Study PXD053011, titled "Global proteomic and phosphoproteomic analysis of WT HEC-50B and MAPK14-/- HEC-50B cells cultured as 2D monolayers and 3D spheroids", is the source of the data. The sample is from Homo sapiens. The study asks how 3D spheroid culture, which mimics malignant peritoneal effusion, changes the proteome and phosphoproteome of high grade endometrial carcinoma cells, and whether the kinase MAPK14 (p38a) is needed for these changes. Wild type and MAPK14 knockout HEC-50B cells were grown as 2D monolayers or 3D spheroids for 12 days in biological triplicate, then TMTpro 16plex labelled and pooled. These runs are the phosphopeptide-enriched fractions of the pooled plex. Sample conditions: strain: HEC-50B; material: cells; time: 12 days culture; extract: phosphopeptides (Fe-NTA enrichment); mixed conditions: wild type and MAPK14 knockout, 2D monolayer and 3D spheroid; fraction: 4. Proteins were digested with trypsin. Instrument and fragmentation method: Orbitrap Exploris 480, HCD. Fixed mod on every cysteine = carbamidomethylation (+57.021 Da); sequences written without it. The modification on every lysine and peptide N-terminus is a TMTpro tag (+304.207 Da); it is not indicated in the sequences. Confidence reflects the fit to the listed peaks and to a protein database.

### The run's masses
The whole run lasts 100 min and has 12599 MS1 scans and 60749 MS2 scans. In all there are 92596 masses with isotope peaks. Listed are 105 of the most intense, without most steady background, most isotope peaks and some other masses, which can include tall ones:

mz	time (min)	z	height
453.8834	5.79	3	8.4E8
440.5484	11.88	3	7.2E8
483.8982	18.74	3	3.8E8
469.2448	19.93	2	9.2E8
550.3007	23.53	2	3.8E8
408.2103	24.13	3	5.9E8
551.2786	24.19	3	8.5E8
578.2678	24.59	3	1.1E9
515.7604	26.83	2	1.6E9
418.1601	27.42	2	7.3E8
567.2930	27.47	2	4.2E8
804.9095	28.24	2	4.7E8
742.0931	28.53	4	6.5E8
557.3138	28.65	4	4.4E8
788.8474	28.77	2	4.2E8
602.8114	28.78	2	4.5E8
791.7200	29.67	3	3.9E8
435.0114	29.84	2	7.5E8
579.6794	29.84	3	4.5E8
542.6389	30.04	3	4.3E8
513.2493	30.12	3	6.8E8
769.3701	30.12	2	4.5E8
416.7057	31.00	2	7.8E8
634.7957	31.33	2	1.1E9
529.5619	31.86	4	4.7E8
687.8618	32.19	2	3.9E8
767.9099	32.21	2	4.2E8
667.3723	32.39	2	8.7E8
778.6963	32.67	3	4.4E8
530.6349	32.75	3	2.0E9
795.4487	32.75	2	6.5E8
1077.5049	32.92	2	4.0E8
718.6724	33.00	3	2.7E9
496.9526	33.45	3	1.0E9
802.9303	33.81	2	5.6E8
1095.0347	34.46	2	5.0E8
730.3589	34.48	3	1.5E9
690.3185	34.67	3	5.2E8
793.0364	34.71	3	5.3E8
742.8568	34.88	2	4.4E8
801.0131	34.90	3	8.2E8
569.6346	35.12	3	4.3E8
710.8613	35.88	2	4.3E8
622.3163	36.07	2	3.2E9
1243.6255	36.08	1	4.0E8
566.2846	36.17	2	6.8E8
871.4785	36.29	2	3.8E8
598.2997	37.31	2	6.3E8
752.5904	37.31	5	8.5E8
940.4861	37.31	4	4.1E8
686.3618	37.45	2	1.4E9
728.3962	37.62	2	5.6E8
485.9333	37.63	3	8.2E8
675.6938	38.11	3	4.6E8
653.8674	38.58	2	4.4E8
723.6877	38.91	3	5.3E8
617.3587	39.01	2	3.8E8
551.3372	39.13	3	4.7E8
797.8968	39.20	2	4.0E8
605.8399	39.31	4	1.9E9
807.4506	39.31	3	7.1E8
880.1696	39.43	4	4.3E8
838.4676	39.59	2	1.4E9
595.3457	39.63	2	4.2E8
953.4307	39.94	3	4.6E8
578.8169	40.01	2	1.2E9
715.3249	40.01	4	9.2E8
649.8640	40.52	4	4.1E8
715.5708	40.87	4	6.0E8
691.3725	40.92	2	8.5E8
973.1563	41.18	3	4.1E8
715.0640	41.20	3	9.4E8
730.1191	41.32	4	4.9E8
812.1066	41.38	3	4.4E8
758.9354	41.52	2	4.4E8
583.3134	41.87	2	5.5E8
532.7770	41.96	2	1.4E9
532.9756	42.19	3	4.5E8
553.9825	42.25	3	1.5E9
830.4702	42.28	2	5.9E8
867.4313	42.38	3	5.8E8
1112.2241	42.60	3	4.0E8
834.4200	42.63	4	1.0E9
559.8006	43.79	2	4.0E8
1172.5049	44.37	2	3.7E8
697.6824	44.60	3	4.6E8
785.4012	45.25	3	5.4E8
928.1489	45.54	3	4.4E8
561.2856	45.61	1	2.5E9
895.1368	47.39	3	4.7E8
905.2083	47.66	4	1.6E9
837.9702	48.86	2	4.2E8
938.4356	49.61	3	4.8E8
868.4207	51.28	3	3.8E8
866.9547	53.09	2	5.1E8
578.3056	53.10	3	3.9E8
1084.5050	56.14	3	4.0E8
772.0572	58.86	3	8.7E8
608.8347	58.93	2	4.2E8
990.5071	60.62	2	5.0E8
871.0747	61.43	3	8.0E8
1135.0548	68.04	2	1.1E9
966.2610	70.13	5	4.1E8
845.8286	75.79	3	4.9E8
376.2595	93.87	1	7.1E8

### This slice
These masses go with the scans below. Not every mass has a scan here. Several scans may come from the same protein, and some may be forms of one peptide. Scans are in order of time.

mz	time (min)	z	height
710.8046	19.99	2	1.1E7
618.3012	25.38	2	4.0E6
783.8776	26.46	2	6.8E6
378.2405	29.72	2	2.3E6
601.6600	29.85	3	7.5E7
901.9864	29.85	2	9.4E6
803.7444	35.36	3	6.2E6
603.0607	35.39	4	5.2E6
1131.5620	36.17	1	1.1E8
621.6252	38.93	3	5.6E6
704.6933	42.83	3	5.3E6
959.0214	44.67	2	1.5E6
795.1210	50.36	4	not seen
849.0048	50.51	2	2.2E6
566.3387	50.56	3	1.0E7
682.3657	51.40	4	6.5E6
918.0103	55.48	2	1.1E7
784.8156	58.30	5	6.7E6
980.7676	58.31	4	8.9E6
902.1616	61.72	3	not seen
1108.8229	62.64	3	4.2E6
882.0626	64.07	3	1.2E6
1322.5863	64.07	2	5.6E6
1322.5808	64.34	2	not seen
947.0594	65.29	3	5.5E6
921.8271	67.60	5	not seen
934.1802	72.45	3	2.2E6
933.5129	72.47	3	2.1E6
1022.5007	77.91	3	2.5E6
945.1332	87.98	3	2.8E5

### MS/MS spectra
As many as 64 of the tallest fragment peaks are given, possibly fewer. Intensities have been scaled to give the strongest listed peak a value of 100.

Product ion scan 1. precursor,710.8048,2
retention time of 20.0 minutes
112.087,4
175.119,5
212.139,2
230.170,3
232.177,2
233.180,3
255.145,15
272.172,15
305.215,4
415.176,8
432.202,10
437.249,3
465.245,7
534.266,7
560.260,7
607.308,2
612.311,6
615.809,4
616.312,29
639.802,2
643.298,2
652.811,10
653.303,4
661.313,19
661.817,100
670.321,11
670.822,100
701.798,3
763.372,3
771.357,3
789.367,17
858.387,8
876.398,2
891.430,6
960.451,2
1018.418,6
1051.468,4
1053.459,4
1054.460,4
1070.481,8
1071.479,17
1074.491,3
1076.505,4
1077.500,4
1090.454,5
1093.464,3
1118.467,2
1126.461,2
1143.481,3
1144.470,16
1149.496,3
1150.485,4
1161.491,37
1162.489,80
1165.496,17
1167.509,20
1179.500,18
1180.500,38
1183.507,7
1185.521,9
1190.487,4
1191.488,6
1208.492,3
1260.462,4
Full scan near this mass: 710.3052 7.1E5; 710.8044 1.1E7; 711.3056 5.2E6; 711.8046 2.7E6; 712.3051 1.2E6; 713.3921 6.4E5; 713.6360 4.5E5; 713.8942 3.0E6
Ranked matches: {"CS(ph)QTQCPR": 0.99}
Peak annotations: 175.119 -> y1+, 272.172 -> y2+, 432.202 -> y3+, 560.260 -> y4+, 661.313 -> y5+, 789.367 -> y6+, 465.245 -> b1+, 255.145 -> y2-NH3+, 415.176 -> y3-NH3+, 643.298 -> y5-H2O+, 771.357 -> y6-H2O+, 858.387 -> y7-H3PO4+, 534.266 -> b2-H3PO4+, 763.372 -> b4-H3PO4+, 891.430 -> b5-H3PO4+, 1051.468 -> b6-H3PO4+, 437.249 -> a1+, 661.817 -> parent-H3PO4++, 701.798 -> parent-H2O++, 112.087 -> immonium R-NH3, 305.215 -> intact tag

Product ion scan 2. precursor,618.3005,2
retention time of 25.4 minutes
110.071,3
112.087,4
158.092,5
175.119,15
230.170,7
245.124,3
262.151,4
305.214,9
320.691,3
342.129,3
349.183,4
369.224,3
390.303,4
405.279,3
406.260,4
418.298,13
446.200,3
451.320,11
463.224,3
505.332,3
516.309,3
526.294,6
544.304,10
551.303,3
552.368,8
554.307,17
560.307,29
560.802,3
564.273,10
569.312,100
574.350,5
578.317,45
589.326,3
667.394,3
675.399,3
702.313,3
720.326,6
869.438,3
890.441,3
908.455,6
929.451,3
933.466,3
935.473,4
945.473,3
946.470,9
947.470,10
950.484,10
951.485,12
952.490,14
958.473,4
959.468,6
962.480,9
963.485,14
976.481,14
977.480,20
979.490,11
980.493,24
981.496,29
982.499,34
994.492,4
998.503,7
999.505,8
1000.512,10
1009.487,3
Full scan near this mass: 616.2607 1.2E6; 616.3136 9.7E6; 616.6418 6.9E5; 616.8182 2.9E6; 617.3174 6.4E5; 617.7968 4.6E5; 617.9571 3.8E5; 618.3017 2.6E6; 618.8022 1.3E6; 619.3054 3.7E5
Ranked matches: {"LSS(ph)TNSSR": 0.98}
Peak annotations: 175.119 -> y1+, 262.151 -> y2+, 349.183 -> y3+, 463.224 -> y4+, 564.273 -> y5+, 418.298 -> b1+, 505.332 -> b2+, 158.092 -> y1-NH3+, 245.124 -> y2-NH3+, 446.200 -> y4-NH3+, 720.326 -> y7-H3PO4+, 574.350 -> b3-H3PO4+, 675.399 -> b4-H3PO4+, 390.303 -> a1+, 569.312 -> parent-H3PO4++, 112.087 -> immonium R-NH3, 305.214 -> intact tag

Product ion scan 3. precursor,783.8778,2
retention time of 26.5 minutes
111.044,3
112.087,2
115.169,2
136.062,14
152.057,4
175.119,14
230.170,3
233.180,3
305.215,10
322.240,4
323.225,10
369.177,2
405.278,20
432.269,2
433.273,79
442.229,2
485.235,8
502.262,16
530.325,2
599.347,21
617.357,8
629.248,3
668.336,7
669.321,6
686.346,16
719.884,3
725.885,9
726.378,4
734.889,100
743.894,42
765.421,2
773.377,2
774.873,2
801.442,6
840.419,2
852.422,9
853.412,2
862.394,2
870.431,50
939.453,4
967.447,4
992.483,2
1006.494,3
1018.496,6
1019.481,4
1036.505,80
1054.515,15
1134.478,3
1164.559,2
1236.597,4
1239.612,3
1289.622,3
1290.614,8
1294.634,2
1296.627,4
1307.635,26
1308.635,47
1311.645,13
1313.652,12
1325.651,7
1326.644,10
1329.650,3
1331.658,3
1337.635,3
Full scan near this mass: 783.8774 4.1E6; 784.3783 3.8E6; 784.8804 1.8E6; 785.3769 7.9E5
Ranked matches: {"QPS(ph)PSPSPTER": 0.98}
Peak annotations: 175.119 -> y1+, 502.262 -> y4+, 686.346 -> y6+, 773.377 -> y7+, 870.431 -> y8+, 1134.478 -> y10+, 433.273 -> b1+, 530.325 -> b2+, 485.235 -> y4-NH3+, 668.336 -> y6-H2O+, 852.422 -> y8-H2O+, 853.412 -> y8-NH3+, 939.453 -> y9-H3PO4+, 1036.505 -> y10-H3PO4+, 599.347 -> b3-H3PO4+, 405.278 -> a1+, 734.889 -> parent-H3PO4++, 774.873 -> parent-H2O++, 369.177 -> internal PSPS, 112.087 -> immonium R-NH3, 305.215 -> intact tag

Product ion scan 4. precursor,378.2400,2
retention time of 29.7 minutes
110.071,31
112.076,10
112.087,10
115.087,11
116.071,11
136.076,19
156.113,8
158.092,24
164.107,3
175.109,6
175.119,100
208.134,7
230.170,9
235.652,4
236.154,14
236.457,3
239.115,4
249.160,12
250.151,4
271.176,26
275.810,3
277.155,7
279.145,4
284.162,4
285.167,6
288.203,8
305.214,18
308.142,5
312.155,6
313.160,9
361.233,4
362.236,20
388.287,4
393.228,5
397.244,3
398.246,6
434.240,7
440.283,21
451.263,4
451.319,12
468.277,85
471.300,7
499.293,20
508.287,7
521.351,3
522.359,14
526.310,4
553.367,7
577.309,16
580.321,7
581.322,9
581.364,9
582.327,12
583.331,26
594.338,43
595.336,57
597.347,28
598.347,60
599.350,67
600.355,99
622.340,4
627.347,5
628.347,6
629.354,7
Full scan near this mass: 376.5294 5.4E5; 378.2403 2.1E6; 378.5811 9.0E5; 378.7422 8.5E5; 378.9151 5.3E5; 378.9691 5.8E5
Ranked matches: unidentified

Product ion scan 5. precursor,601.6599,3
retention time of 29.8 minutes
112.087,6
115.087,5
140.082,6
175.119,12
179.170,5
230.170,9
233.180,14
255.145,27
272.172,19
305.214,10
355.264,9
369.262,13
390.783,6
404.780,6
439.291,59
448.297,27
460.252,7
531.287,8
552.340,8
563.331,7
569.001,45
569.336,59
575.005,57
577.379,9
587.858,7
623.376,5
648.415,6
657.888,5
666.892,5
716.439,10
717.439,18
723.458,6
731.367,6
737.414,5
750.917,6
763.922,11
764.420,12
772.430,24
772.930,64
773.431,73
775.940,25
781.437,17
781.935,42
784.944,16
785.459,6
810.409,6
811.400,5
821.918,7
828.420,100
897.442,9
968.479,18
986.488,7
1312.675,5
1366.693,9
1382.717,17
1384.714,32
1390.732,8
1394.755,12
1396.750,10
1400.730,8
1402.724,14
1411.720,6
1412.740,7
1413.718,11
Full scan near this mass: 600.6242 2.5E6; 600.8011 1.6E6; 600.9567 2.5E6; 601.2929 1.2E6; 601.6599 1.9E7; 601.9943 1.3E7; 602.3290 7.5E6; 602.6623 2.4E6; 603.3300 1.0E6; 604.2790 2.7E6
Ranked matches: {"KAS(ph)PEAASTPR": 0.99}
Peak annotations: 175.119 -> y1+, 272.172 -> y2+, 460.252 -> y4+, 531.287 -> y5+, 731.367 -> y7+, 828.420 -> y8+, 369.262 -> b1++, 404.780 -> b2++, 255.145 -> y2-NH3+, 810.409 -> y8-H2O+, 811.400 -> y8-NH3+, 897.442 -> y9-H3PO4+, 968.479 -> y10-H3PO4+, 439.291 -> b3-H3PO4++, 552.340 -> b5-H3PO4++, 587.858 -> b6-H3PO4++, 623.376 -> b7-H3PO4++, 1412.740 -> b8-H2O+, 1413.718 -> b8-NH3+, 666.892 -> b8-H3PO4++, 569.001 -> parent-H3PO4+++, 112.087 -> immonium R-NH3, 305.214 -> intact tag, 569.336 -> parent-H3PO4+++ isotope

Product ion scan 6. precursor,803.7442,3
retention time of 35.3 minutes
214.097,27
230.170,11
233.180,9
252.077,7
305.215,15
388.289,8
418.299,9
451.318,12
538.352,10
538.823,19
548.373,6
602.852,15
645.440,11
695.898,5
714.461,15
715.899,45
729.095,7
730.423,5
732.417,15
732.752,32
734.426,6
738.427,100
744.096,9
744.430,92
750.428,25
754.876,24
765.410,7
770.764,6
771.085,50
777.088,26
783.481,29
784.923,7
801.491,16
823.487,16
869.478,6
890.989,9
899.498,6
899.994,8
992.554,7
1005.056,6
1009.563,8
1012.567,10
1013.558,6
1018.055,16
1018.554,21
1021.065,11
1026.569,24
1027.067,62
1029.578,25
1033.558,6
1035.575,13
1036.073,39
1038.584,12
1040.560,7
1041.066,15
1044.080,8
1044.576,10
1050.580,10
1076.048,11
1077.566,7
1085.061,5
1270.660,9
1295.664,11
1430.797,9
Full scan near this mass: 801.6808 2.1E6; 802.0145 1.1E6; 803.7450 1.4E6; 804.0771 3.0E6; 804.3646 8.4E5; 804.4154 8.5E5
Ranked matches: {"LARS(ph)S(ph)PEQPRPSTSK": 0.99}
Peak annotations: 451.318 -> y1+, 538.352 -> y2+, 823.487 -> y5+, 538.823 -> y7++, 602.852 -> y8++, 1430.797 -> y10+, 715.899 -> y10++, 418.299 -> b1+, 645.440 -> b3+, 714.461 -> b4-H3PO4+, 771.085 -> parent-H3PO4+++, 305.215 -> intact tag

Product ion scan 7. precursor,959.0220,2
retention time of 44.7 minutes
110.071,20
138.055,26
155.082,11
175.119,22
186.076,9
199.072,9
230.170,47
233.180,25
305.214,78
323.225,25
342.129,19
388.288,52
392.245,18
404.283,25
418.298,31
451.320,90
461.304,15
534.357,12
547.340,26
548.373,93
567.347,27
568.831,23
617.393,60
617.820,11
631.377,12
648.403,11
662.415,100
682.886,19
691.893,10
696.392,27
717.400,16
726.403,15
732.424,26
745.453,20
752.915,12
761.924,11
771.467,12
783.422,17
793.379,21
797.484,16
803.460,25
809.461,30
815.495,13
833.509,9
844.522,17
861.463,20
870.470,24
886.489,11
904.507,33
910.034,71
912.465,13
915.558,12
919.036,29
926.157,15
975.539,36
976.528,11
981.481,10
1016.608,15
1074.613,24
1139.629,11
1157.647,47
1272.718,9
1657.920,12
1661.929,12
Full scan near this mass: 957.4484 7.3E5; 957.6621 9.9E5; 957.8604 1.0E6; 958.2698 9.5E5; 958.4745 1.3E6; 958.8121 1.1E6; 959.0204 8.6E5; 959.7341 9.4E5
Ranked matches: {"LEGQATAVT(ph)PNK": 0.99}
Peak annotations: 451.320 -> y1+, 662.415 -> y3+, 418.298 -> b1+, 547.340 -> b2+, 732.424 -> b4+, 803.460 -> b5+, 904.507 -> b6+, 975.539 -> b7+, 1074.613 -> b8+, 745.453 -> y4-H3PO4+, 844.522 -> y5-H3PO4+, 915.558 -> y6-H3PO4+, 1016.608 -> y7-H3PO4+, 1272.718 -> y10-H3PO4+, 886.489 -> b6-H2O+, 1157.647 -> b9-H3PO4+, 910.034 -> parent-H3PO4++, 305.214 -> intact tag

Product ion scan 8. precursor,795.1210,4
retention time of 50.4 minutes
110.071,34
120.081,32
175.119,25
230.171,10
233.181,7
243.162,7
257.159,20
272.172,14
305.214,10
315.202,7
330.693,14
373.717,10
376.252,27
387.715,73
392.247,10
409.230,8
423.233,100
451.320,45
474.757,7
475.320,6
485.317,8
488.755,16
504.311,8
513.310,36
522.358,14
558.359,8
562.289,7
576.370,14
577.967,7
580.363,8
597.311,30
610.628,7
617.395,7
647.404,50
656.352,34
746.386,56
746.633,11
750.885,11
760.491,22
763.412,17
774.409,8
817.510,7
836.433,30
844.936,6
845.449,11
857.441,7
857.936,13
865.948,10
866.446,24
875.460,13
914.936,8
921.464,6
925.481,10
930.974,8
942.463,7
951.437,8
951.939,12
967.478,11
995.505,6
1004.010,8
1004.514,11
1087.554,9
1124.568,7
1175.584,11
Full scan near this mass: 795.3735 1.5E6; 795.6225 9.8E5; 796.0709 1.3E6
Ranked matches: {"AHFNAMFQPSS(ph)PTRRPGFS(ph)PTSHR": 0.50, "AHFNAMFQPS(ph)SPTRRPGFS(ph)PTSHR": 0.15, "AHFNAMFQPSSPT(ph)RRPGFS(ph)PTSHR": 0.10, "AHFNAMFQPS(ph)S(ph)PTRRPGFSPTSHR": 0.05}
Same sequence; the site is what is uncertain.
Peak annotations (top candidate): 175.119 -> y1+, 597.311 -> y5+, 376.252 -> b1+, 513.310 -> b2+, 257.159 -> b2++, 330.693 -> b3++, 387.715 -> b4++, 423.233 -> b5++, 488.755 -> b6++, 562.289 -> b7++, 967.478 -> y9-H3PO4+, 914.936 -> y16-H3PO4++, 485.317 -> a2+, 110.071 -> immonium H, 120.081 -> immonium F, 305.214 -> intact tag

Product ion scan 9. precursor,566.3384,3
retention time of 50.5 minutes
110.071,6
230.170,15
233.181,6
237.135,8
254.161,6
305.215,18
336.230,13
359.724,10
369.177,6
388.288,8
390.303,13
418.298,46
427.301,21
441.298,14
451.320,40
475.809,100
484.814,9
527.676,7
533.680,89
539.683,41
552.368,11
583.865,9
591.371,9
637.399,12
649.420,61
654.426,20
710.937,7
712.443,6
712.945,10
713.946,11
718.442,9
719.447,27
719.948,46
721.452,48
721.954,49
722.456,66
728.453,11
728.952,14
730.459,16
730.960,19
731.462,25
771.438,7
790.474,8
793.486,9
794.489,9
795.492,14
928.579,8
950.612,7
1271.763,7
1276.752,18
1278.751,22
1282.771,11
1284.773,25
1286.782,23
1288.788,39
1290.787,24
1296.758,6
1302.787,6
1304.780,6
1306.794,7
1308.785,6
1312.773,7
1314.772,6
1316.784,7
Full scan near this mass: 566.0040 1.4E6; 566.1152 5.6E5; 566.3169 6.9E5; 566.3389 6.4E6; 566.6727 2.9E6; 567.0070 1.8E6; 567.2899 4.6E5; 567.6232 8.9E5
Ranked matches: {"IPRPLS(ph)PTK": 0.99}
Peak annotations: 451.320 -> y1+, 552.368 -> y2+, 649.420 -> y3+, 418.298 -> b1+, 336.230 -> b3++, 441.298 -> b5++, 718.442 -> y4-H3PO4+, 359.724 -> y4-H3PO4++, 928.579 -> y6-H3PO4+, 591.371 -> y8-H3PO4++, 654.426 -> b3-NH3+, 950.612 -> b6-H3PO4+, 475.809 -> b6-H3PO4++, 390.303 -> a1+, 533.680 -> parent-H3PO4+++, 305.215 -> intact tag

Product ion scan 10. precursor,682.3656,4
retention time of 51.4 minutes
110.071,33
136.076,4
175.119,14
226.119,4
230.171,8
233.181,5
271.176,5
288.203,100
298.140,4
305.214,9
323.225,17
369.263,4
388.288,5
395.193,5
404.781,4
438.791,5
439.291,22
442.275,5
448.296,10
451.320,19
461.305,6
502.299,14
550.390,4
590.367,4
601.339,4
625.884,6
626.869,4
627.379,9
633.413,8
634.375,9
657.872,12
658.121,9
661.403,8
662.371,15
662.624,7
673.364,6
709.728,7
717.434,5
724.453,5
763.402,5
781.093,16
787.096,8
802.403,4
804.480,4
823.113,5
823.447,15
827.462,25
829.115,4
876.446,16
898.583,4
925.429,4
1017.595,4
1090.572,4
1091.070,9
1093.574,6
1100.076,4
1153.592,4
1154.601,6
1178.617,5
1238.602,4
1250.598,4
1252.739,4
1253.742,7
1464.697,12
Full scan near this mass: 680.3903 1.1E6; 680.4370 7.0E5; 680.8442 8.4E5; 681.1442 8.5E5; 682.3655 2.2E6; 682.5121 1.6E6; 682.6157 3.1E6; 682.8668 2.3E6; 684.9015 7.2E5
Compared with scan 5, the neutral mass is about 923.48 Da heavier. Recurring here: scan 5's b1++, b2++ and y1+.
Ranked matches: {"KAS(ph)PEAASTPRDPIDVDLR": 0.90}
Peak annotations: 175.119 -> y1+, 288.203 -> y2+, 502.299 -> y4+, 827.462 -> y7+, 763.402 -> y14++, 876.446 -> y16++, 369.263 -> b1++, 404.781 -> b2++, 271.176 -> y2-NH3+, 1178.617 -> y10-NH3+, 439.291 -> b3-H3PO4++, 657.872 -> parent-H3PO4++++, 298.140 -> internal PEA, 305.214 -> intact tag, 658.121 -> parent-H3PO4++++ isotope

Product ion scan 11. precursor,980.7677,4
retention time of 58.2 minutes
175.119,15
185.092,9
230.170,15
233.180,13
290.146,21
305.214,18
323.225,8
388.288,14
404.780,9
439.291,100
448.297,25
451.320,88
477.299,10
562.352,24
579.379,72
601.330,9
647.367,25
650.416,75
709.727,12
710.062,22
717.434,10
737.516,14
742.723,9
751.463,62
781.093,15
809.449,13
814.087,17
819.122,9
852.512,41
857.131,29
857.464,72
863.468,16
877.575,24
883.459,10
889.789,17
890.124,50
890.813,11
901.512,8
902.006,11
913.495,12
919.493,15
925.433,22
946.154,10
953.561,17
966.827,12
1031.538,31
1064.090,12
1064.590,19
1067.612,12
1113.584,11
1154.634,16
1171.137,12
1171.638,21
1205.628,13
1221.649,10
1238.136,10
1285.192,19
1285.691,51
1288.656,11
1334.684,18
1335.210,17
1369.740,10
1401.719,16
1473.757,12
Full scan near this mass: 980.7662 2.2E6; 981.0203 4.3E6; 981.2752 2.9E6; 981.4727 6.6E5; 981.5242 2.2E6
Ranked matches: {"KAS(ph)PEAASTPRDPIDVDLDVSNTTTAQK": 0.98}
Peak annotations: 451.320 -> y1+, 579.379 -> y2+, 650.416 -> y3+, 751.463 -> y4+, 852.512 -> y5+, 953.561 -> y6+, 1154.634 -> y8+, 883.459 -> y22+++, 737.516 -> b1+, 404.780 -> b2++, 601.330 -> b5++, 889.789 -> b19+++, 562.352 -> y2-NH3+, 877.575 -> b3-H3PO4+, 439.291 -> b3-H3PO4++, 901.512 -> b12-H3PO4++, 1064.090 -> b15-H3PO4++, 1171.137 -> b17-H3PO4++, 1285.192 -> b19-H3PO4++, 305.214 -> intact tag, 890.124 -> b19+++ isotope, 902.006 -> b12-H3PO4++ isotope, 1064.590 -> b15-H3PO4++ isotope, 1171.638 -> b17-H3PO4++ isotope, 1285.691 -> b19-H3PO4++ isotope

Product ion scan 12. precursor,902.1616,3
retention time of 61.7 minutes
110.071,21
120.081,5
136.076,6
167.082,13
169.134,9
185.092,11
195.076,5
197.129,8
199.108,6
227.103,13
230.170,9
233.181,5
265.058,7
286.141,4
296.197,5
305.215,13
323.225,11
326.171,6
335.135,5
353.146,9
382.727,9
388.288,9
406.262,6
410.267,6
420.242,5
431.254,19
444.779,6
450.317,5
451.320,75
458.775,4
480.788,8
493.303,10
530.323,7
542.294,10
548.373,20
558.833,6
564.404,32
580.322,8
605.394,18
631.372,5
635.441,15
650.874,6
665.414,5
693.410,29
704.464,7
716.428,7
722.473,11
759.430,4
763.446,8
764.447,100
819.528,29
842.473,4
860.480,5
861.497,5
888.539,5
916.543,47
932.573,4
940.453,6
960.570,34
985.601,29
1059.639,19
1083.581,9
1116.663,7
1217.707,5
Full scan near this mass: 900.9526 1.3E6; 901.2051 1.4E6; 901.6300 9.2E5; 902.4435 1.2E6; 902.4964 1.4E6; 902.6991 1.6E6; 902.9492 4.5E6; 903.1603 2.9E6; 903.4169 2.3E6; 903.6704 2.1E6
Ranked matches: {"TSSLAPVVGTTTTTPS(ph)PSAIK": 0.99}
Peak annotations: 451.320 -> y1+, 564.404 -> y2+, 635.441 -> y3+, 722.473 -> y4+, 819.528 -> y5+, 410.267 -> y5++, 1083.581 -> y7+, 542.294 -> y7++, 406.262 -> b1+, 580.322 -> b3+, 693.410 -> b4+, 764.447 -> b5+, 861.497 -> b6+, 960.570 -> b7+, 1059.639 -> b8+, 1116.663 -> b9+, 1217.707 -> b10+, 704.464 -> y4-H2O+, 444.779 -> y6-H3PO4++, 985.601 -> y7-H3PO4+, 665.414 -> a4+, 932.573 -> a7+, 167.082 -> internal PS-H2O, 169.134 -> internal PV-CO, 185.092 -> internal PS, 197.129 -> internal PV, 199.108 -> internal TP, 265.058 -> internal PS(ph), 296.197 -> internal PVV, 305.215 -> intact tag

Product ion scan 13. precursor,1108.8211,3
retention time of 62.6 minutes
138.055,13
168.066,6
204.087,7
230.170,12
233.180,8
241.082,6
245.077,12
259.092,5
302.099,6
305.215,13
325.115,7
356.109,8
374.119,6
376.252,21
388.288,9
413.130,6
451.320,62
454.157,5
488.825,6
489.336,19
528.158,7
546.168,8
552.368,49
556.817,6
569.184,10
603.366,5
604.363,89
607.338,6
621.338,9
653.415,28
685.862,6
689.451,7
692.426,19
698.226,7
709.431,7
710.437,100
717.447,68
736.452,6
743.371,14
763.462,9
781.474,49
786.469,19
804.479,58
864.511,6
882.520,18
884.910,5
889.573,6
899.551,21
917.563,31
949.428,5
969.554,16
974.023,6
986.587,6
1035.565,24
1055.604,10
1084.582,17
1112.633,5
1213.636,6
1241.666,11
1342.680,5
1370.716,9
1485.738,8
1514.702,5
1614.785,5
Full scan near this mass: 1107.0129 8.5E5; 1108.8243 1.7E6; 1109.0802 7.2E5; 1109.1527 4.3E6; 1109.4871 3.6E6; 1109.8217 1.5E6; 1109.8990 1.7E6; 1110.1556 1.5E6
Ranked matches: {"ALDISLS(ph)S(ph)GEEDEGDEEDSTAGTTK": 0.99}
Peak annotations: 451.320 -> y1+, 552.368 -> y2+, 653.415 -> y3+, 710.437 -> y4+, 781.474 -> y5+, 882.520 -> y6+, 969.554 -> y7+, 1514.702 -> y12+, 376.252 -> b1+, 489.336 -> b2+, 604.363 -> b3+, 717.447 -> b4+, 804.479 -> b5+, 917.563 -> b6+, 692.426 -> y4-H2O+, 763.462 -> y5-H2O+, 864.511 -> y6-H2O+, 786.469 -> b5-H2O+, 899.551 -> b6-H2O+, 986.587 -> b7-H3PO4+, 689.451 -> a4+, 889.573 -> a6+, 241.082 -> internal EE-H2O, 245.077 -> internal ED, 259.092 -> internal EE, 302.099 -> internal DEG, 356.109 -> internal EED-H2O, 374.119 -> internal EED, 305.215 -> intact tag

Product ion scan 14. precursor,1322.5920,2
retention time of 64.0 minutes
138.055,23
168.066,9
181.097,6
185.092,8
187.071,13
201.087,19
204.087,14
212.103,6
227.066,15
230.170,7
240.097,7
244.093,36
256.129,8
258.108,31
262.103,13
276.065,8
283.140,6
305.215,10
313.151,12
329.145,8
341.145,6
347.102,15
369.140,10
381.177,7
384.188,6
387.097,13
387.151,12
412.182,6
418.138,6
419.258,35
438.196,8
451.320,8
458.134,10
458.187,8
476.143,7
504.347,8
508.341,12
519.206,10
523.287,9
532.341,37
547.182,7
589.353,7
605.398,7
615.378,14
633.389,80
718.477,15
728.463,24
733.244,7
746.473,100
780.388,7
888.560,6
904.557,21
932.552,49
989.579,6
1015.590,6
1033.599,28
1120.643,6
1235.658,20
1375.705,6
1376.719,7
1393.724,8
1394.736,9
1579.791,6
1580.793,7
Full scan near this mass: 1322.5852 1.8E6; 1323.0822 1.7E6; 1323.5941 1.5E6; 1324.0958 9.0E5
Ranked matches: {"NLTLWTSDSAGEECDAAEGAEN": 0.99}
Peak annotations: 262.103 -> y2+, 519.206 -> y5+, 419.258 -> b1+, 532.341 -> b2+, 633.389 -> b3+, 746.473 -> b4+, 932.552 -> b5+, 1033.599 -> b6+, 1235.658 -> b8+, 1393.724 -> b10+, 1579.791 -> b12+, 244.093 -> y2-H2O+, 615.378 -> b3-H2O+, 728.463 -> b4-H2O+, 1015.590 -> b6-H2O+, 1375.705 -> b10-H2O+, 504.347 -> a2+, 605.398 -> a3+, 718.477 -> a4+, 904.557 -> a5+, 187.071 -> internal GE, 201.087 -> internal AE, 240.097 -> internal AGE-H2O, 258.108 -> internal AGE, 276.065 -> internal CD, 329.145 -> internal AAEG, 347.102 -> internal CDA, 387.151 -> internal AGEE, 418.138 -> internal CDAA, 476.143 -> internal GEEC, 305.215 -> intact tag, 1376.719 -> b10-H2O+ isotope, 1394.736 -> b10+ isotope, 1580.793 -> b12+ isotope

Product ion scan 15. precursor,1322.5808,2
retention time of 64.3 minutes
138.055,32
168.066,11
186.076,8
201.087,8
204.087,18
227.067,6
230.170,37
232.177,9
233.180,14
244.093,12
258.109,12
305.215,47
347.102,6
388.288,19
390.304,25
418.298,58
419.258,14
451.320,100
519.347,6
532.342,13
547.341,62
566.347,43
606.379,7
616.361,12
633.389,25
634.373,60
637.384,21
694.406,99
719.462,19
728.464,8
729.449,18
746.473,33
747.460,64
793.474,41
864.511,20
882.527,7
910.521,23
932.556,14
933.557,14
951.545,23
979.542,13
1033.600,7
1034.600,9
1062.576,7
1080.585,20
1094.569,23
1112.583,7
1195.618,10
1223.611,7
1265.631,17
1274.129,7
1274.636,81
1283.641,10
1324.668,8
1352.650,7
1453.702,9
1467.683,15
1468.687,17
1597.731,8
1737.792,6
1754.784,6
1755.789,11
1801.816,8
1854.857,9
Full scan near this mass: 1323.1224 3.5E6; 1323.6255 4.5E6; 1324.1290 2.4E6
The same precursor as scan 14 and at about the same time. Recurring here: that scan's b1+, b2+, b3+, b4+, b5+ and b6+.
Ranked matches: {"NLTLWTSDSAGEECDAAEGAEN": 0.80}
Peak annotations: 419.258 -> b1+, 532.342 -> b2+, 633.389 -> b3+, 746.473 -> b4+, 932.556 -> b5+, 1033.600 -> b6+, 244.093 -> y2-H2O+, 616.361 -> b3-NH3+, 728.464 -> b4-H2O+, 729.449 -> b4-NH3+, 305.215 -> intact tag, 933.557 -> b5+ isotope

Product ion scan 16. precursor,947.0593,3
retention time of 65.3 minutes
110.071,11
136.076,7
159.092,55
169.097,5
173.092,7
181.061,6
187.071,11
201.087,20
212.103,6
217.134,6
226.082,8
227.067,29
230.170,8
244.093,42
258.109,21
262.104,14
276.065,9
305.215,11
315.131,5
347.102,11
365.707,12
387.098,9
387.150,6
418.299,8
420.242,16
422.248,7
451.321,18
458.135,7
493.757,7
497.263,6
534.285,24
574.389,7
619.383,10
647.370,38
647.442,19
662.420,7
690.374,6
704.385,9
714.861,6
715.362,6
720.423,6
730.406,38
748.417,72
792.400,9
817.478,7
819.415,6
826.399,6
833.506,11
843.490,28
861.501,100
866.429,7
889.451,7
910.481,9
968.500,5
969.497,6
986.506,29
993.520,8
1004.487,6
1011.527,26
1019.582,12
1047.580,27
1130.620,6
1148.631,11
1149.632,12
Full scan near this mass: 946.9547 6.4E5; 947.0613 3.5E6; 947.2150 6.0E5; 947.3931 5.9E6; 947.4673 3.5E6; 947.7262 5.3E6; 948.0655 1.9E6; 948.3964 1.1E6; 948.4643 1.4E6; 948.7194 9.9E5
Ranked matches: {"DNLTLWTSDS(ph)AGEECDAAEGAEN": 0.50, "DNLTLWTS(ph)DSAGEECDAAEGAEN": 0.40}
Same sequence; the site is what is uncertain.
Peak annotations (top candidate): 262.104 -> y2+, 420.242 -> b1+, 534.285 -> b2+, 647.370 -> b3+, 748.417 -> b4+, 861.501 -> b5+, 1047.580 -> b6+, 1148.631 -> b7+, 244.093 -> y2-H2O+, 315.131 -> y3-H2O+, 730.406 -> b4-H2O+, 843.490 -> b5-H2O+, 1130.620 -> b7-H2O+, 720.423 -> a4+, 833.506 -> a5+, 1019.582 -> a6+, 173.092 -> internal AE-CO, 187.071 -> internal GE, 201.087 -> internal AE, 258.109 -> internal AGE, 276.065 -> internal CD, 347.102 -> internal CDA, 387.150 -> internal AGEE, 159.092 -> immonium W, 305.215 -> intact tag, 1149.632 -> b7+ isotope

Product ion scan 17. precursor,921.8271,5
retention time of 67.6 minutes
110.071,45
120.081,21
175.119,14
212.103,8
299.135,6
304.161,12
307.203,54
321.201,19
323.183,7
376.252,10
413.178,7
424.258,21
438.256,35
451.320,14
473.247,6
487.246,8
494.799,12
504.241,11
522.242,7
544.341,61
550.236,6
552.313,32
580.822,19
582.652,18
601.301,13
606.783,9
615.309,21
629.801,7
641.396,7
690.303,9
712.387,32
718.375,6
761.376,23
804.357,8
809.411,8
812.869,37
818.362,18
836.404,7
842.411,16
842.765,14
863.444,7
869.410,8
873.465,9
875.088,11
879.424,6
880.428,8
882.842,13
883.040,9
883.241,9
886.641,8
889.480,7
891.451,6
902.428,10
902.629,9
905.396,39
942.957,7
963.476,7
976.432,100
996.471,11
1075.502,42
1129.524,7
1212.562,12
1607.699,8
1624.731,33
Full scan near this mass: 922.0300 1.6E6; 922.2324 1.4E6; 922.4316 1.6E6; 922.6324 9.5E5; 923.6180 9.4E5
Ranked matches: {"AVS(ph)PPHLDGPPS(ph)PRS(ph)PVIGSEVFLPNSNHVASGAGEAEER": 0.65, "AVS(ph)PPHLDGPPS(ph)PRSPVIGS(ph)EVFLPNSNHVASGAGEAEER": 0.20, "AVS(ph)PPHLDGPPSPRS(ph)PVIGS(ph)EVFLPNSNHVASGAGEAEER": 0.05}
Same sequence; the site is what is uncertain.
Peak annotations (top candidate): 175.119 -> y1+, 304.161 -> y2+, 504.241 -> y4+, 690.303 -> y6+, 818.362 -> y8+, 905.396 -> y9+, 976.432 -> y10+, 1075.502 -> y11+, 1212.562 -> y12+, 606.783 -> y12++, 1624.731 -> y16+, 812.869 -> y16++, 869.410 -> y17++, 376.252 -> b1+, 487.246 -> b6++, 601.301 -> b8++, 1607.699 -> y16-NH3+, 804.357 -> y16-NH3++, 544.341 -> b3-H3PO4+, 641.396 -> b4-H3PO4+, 438.256 -> b6-H3PO4++, 494.799 -> b7-H3PO4++, 552.313 -> b8-H3PO4++, 580.822 -> b9-H3PO4++, 761.376 -> b12-H3PO4++, 212.103 -> internal PN, 299.135 -> internal PNS, 413.178 -> internal PNSN, 550.236 -> internal PNSNH, 110.071 -> immonium H, 120.081 -> immonium F

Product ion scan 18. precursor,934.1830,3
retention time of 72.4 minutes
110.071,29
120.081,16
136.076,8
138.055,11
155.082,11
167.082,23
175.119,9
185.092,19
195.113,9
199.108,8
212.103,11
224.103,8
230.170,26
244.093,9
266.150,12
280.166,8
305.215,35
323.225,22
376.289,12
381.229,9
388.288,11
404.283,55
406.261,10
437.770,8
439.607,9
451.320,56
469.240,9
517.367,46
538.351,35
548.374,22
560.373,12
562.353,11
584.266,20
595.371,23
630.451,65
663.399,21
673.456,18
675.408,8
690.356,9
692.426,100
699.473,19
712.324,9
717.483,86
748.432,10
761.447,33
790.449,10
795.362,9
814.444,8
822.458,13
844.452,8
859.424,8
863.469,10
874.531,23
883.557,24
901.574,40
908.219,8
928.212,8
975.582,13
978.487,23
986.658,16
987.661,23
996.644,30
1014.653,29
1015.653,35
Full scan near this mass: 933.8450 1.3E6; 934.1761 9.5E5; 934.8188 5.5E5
Ranked matches: {"VLLSPSIPSVGQDQTLS(ph)PGSK via the M+2 peak": 0.98}
Peak annotations: 451.320 -> y1+, 538.351 -> y2+, 595.371 -> y3+, 692.426 -> y4+, 859.424 -> y5+, 404.283 -> b1+, 517.367 -> b2+, 630.451 -> b3+, 717.483 -> b4+, 901.574 -> b6+, 1014.653 -> b7+, 761.447 -> y5-H3PO4+, 381.229 -> y5-H3PO4++, 874.531 -> y6-H3PO4+, 437.770 -> y6-H3PO4++, 975.582 -> y7-H3PO4+, 699.473 -> b4-H2O+, 883.557 -> b6-H2O+, 996.644 -> b7-H2O+, 376.289 -> a1+, 986.658 -> a7+, 155.082 -> internal PG, 167.082 -> internal SP-H2O, 185.092 -> internal SP, 244.093 -> internal QD, 469.240 -> internal PSVGQ, 584.266 -> internal PSVGQD, 305.215 -> intact tag, 987.661 -> a7+ isotope, 1015.653 -> b7+ isotope

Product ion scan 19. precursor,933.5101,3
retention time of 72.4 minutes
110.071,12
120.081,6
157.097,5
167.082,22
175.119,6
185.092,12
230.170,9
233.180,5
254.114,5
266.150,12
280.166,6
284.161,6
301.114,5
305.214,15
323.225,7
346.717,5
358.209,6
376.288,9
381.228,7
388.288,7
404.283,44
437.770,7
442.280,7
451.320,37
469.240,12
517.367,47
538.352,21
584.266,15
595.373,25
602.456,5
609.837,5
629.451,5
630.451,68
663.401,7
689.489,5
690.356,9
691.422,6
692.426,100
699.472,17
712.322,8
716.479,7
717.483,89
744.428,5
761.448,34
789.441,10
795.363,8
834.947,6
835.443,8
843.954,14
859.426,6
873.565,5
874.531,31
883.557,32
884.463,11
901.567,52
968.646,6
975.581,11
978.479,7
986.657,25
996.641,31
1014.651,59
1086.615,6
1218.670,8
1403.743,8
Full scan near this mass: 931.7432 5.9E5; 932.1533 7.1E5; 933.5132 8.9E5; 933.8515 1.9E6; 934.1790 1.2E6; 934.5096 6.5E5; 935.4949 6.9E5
Ranked matches: {"VLLSPSIPSVGQDQTLS(ph)PGSK": 0.99}
Peak annotations: 451.320 -> y1+, 538.352 -> y2+, 595.373 -> y3+, 692.426 -> y4+, 346.717 -> y4++, 859.426 -> y5+, 404.283 -> b1+, 517.367 -> b2+, 630.451 -> b3+, 717.483 -> b4+, 901.567 -> b6+, 1014.651 -> b7+, 761.448 -> y5-H3PO4+, 381.228 -> y5-H3PO4++, 874.531 -> y6-H3PO4+, 437.770 -> y6-H3PO4++, 975.581 -> y7-H3PO4+, 1218.670 -> y9-H3PO4+, 609.837 -> y9-H3PO4++, 1403.743 -> y11-H3PO4+, 843.954 -> y14-H3PO4++, 699.472 -> b4-H2O+, 883.557 -> b6-H2O+, 996.641 -> b7-H2O+, 376.288 -> a1+, 602.456 -> a3+, 689.489 -> a4+, 986.657 -> a7+, 157.097 -> internal VG, 167.082 -> internal SP-H2O, 185.092 -> internal SP, 266.150 -> internal PSV-H2O, 284.161 -> internal PSV, 301.114 -> internal GQD, 469.240 -> internal PSVGQ, 584.266 -> internal PSVGQD, 305.214 -> intact tag

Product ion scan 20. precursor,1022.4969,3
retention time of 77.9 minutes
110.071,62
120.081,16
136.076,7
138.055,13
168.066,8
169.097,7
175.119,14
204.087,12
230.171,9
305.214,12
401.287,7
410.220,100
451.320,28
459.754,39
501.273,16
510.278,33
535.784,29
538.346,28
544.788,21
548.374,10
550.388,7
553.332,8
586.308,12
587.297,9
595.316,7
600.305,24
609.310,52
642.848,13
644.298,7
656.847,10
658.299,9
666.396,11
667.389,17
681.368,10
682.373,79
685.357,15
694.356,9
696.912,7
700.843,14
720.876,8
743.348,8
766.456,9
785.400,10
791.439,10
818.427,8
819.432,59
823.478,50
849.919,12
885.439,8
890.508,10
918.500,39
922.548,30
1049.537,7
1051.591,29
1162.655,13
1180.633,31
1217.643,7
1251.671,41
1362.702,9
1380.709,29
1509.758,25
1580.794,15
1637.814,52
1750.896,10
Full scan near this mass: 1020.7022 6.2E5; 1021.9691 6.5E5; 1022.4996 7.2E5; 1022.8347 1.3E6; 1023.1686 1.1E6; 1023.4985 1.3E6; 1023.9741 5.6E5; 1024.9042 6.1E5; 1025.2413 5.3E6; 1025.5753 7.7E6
Ranked matches: {"TFEHVTS(ph)EIGAEEAEEVGVEHLLR": 0.80, "TFEHVT(ph)SEIGAEEAEEVGVEHLLR": 0.20}
Same sequence; the site is what is uncertain.
Peak annotations (top candidate): 175.119 -> y1+, 401.287 -> y3+, 538.346 -> y4+, 667.389 -> y5+, 766.456 -> y6+, 823.478 -> y7+, 922.548 -> y8+, 1051.591 -> y9+, 1180.633 -> y10+, 1251.671 -> y11+, 1380.709 -> y12+, 1509.758 -> y13+, 1580.794 -> y14+, 1637.814 -> y15+, 1750.896 -> y16+, 553.332 -> b2+, 682.373 -> b3+, 819.432 -> b4+, 410.220 -> b4++, 918.500 -> b5+, 459.754 -> b5++, 510.278 -> b6++, 658.299 -> b8++, 743.348 -> b10++, 1362.702 -> y12-H2O+, 501.273 -> b6-H2O++, 544.788 -> b7-H3PO4++, 609.310 -> b8-H3PO4++, 694.356 -> b10-H3PO4++, 791.439 -> a4+, 890.508 -> a5+, 110.071 -> immonium H, 120.081 -> immonium F, 305.214 -> intact tag

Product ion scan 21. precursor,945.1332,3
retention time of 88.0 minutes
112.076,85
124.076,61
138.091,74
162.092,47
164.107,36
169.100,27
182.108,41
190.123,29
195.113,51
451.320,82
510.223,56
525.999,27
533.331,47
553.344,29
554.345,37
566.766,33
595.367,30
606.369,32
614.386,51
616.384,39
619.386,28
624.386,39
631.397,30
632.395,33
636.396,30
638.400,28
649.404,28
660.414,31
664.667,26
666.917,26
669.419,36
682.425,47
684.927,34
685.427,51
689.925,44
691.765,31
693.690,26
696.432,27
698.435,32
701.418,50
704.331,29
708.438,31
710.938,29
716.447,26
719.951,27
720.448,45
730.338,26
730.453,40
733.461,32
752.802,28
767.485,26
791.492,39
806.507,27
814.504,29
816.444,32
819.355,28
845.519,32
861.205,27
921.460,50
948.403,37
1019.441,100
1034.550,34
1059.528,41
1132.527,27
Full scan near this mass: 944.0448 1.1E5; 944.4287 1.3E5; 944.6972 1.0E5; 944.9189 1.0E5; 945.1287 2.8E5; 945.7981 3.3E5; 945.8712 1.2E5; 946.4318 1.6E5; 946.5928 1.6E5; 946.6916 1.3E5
Ranked matches: {"T(ph)AFDEAIAELDTLNEDSYK": 0.90}
Peak annotations: 451.320 -> y1+, 614.386 -> y2+, 701.418 -> y3+, 816.444 -> y4+, 1059.528 -> y6+, 704.331 -> b3+, 819.355 -> b4+, 948.403 -> b5+, 1019.441 -> b6+, 1132.527 -> b7+, 921.460 -> b6-H3PO4+, 1034.550 -> b7-H3PO4+

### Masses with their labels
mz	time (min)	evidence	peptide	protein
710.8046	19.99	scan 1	CS(ph)QTQCPR	PML
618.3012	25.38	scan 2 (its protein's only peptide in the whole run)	LSS(ph)TNSSR	DAPK1 (rests on one peptide)
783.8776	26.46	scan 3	QPS(ph)PSPSPTER	PML
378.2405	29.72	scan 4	not assigned	-
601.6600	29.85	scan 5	KAS(ph)PEAASTPR	PML
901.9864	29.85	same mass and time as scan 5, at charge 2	KAS(ph)PEAASTPR	PML
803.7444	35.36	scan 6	LARS(ph)S(ph)PEQPRPSTSK	PML
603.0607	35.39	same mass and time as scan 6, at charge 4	LARS(ph)S(ph)PEQPRPSTSK	PML
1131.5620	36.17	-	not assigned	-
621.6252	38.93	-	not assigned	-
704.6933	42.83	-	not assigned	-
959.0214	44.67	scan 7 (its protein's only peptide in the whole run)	LEGQATAVT(ph)PNK	OSBPL11 (rests on one peptide)
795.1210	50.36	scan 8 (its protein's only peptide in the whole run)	AHFNAMFQPSS(ph)PTRRPGFS(ph)PTSHR (site uncertain)	GTF3C2 (rests on one peptide)
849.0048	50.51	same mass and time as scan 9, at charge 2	IPRPLS(ph)PTK	TP53BP2 (or a close relative)
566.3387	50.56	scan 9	IPRPLS(ph)PTK	TP53BP2 (or a close relative)
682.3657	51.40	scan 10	KAS(ph)PEAASTPRDPIDVDLR	a variant or close relative of PML
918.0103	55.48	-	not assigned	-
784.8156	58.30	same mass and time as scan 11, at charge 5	KAS(ph)PEAASTPRDPIDVDLDVSNTTTAQK	a variant or close relative of PML
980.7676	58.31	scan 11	KAS(ph)PEAASTPRDPIDVDLDVSNTTTAQK	a variant or close relative of PML
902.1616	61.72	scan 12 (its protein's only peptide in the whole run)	TSSLAPVVGTTTTTPS(ph)PSAIK	PRCC (rests on one peptide)
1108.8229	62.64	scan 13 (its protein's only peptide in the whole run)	ALDISLS(ph)S(ph)GEEDEGDEEDSTAGTTK	FTSJ3 (rests on one peptide)
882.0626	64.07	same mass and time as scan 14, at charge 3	NLTLWTSDSAGEECDAAEGAEN	YWHAQ
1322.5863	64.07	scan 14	NLTLWTSDSAGEECDAAEGAEN	YWHAQ
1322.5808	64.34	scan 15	NLTLWTSDSAGEECDAAEGAEN (uncertain)	YWHAQ, if the peptide is right
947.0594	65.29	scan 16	DNLTLWTSDS(ph)AGEECDAAEGAEN (site uncertain)	YWHAQ
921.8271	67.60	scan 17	AVS(ph)PPHLDGPPS(ph)PRS(ph)PVIGSEVFLPNSNHVASGAGEAEER (site uncertain)	PML
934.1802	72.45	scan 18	VLLSPSIPSVGQDQTLS(ph)PGSK via the M+2 peak	TP53BP2
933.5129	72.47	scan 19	VLLSPSIPSVGQDQTLS(ph)PGSK	TP53BP2
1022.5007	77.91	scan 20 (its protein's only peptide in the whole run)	TFEHVTS(ph)EIGAEEAEEVGVEHLLR (site uncertain)	PSMD7 (rests on one peptide)
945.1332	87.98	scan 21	T(ph)AFDEAIAELDTLNEDSYK	YWHAQ

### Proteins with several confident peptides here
- Scans 1, 3, 5, 6, 10, 11 and 17: 7 peptides of Protein PML (PML, P29590) or of its close relatives.
- Scans 9, 18 and 19: 2 peptides of Apoptosis-stimulating of p53 protein 2 (TP53BP2, Q13625). These scans cover residues 553-573 and 693-701 of its 1128 residues. 1 of the peptides could also come from a close relative.
- Scans 14, 16 and 21: 3 peptides of 14-3-3 protein theta (YWHAQ, P27348). These scans cover residues 194-212 and 223-245 of its 245 residues. Scan 15 may belong here too.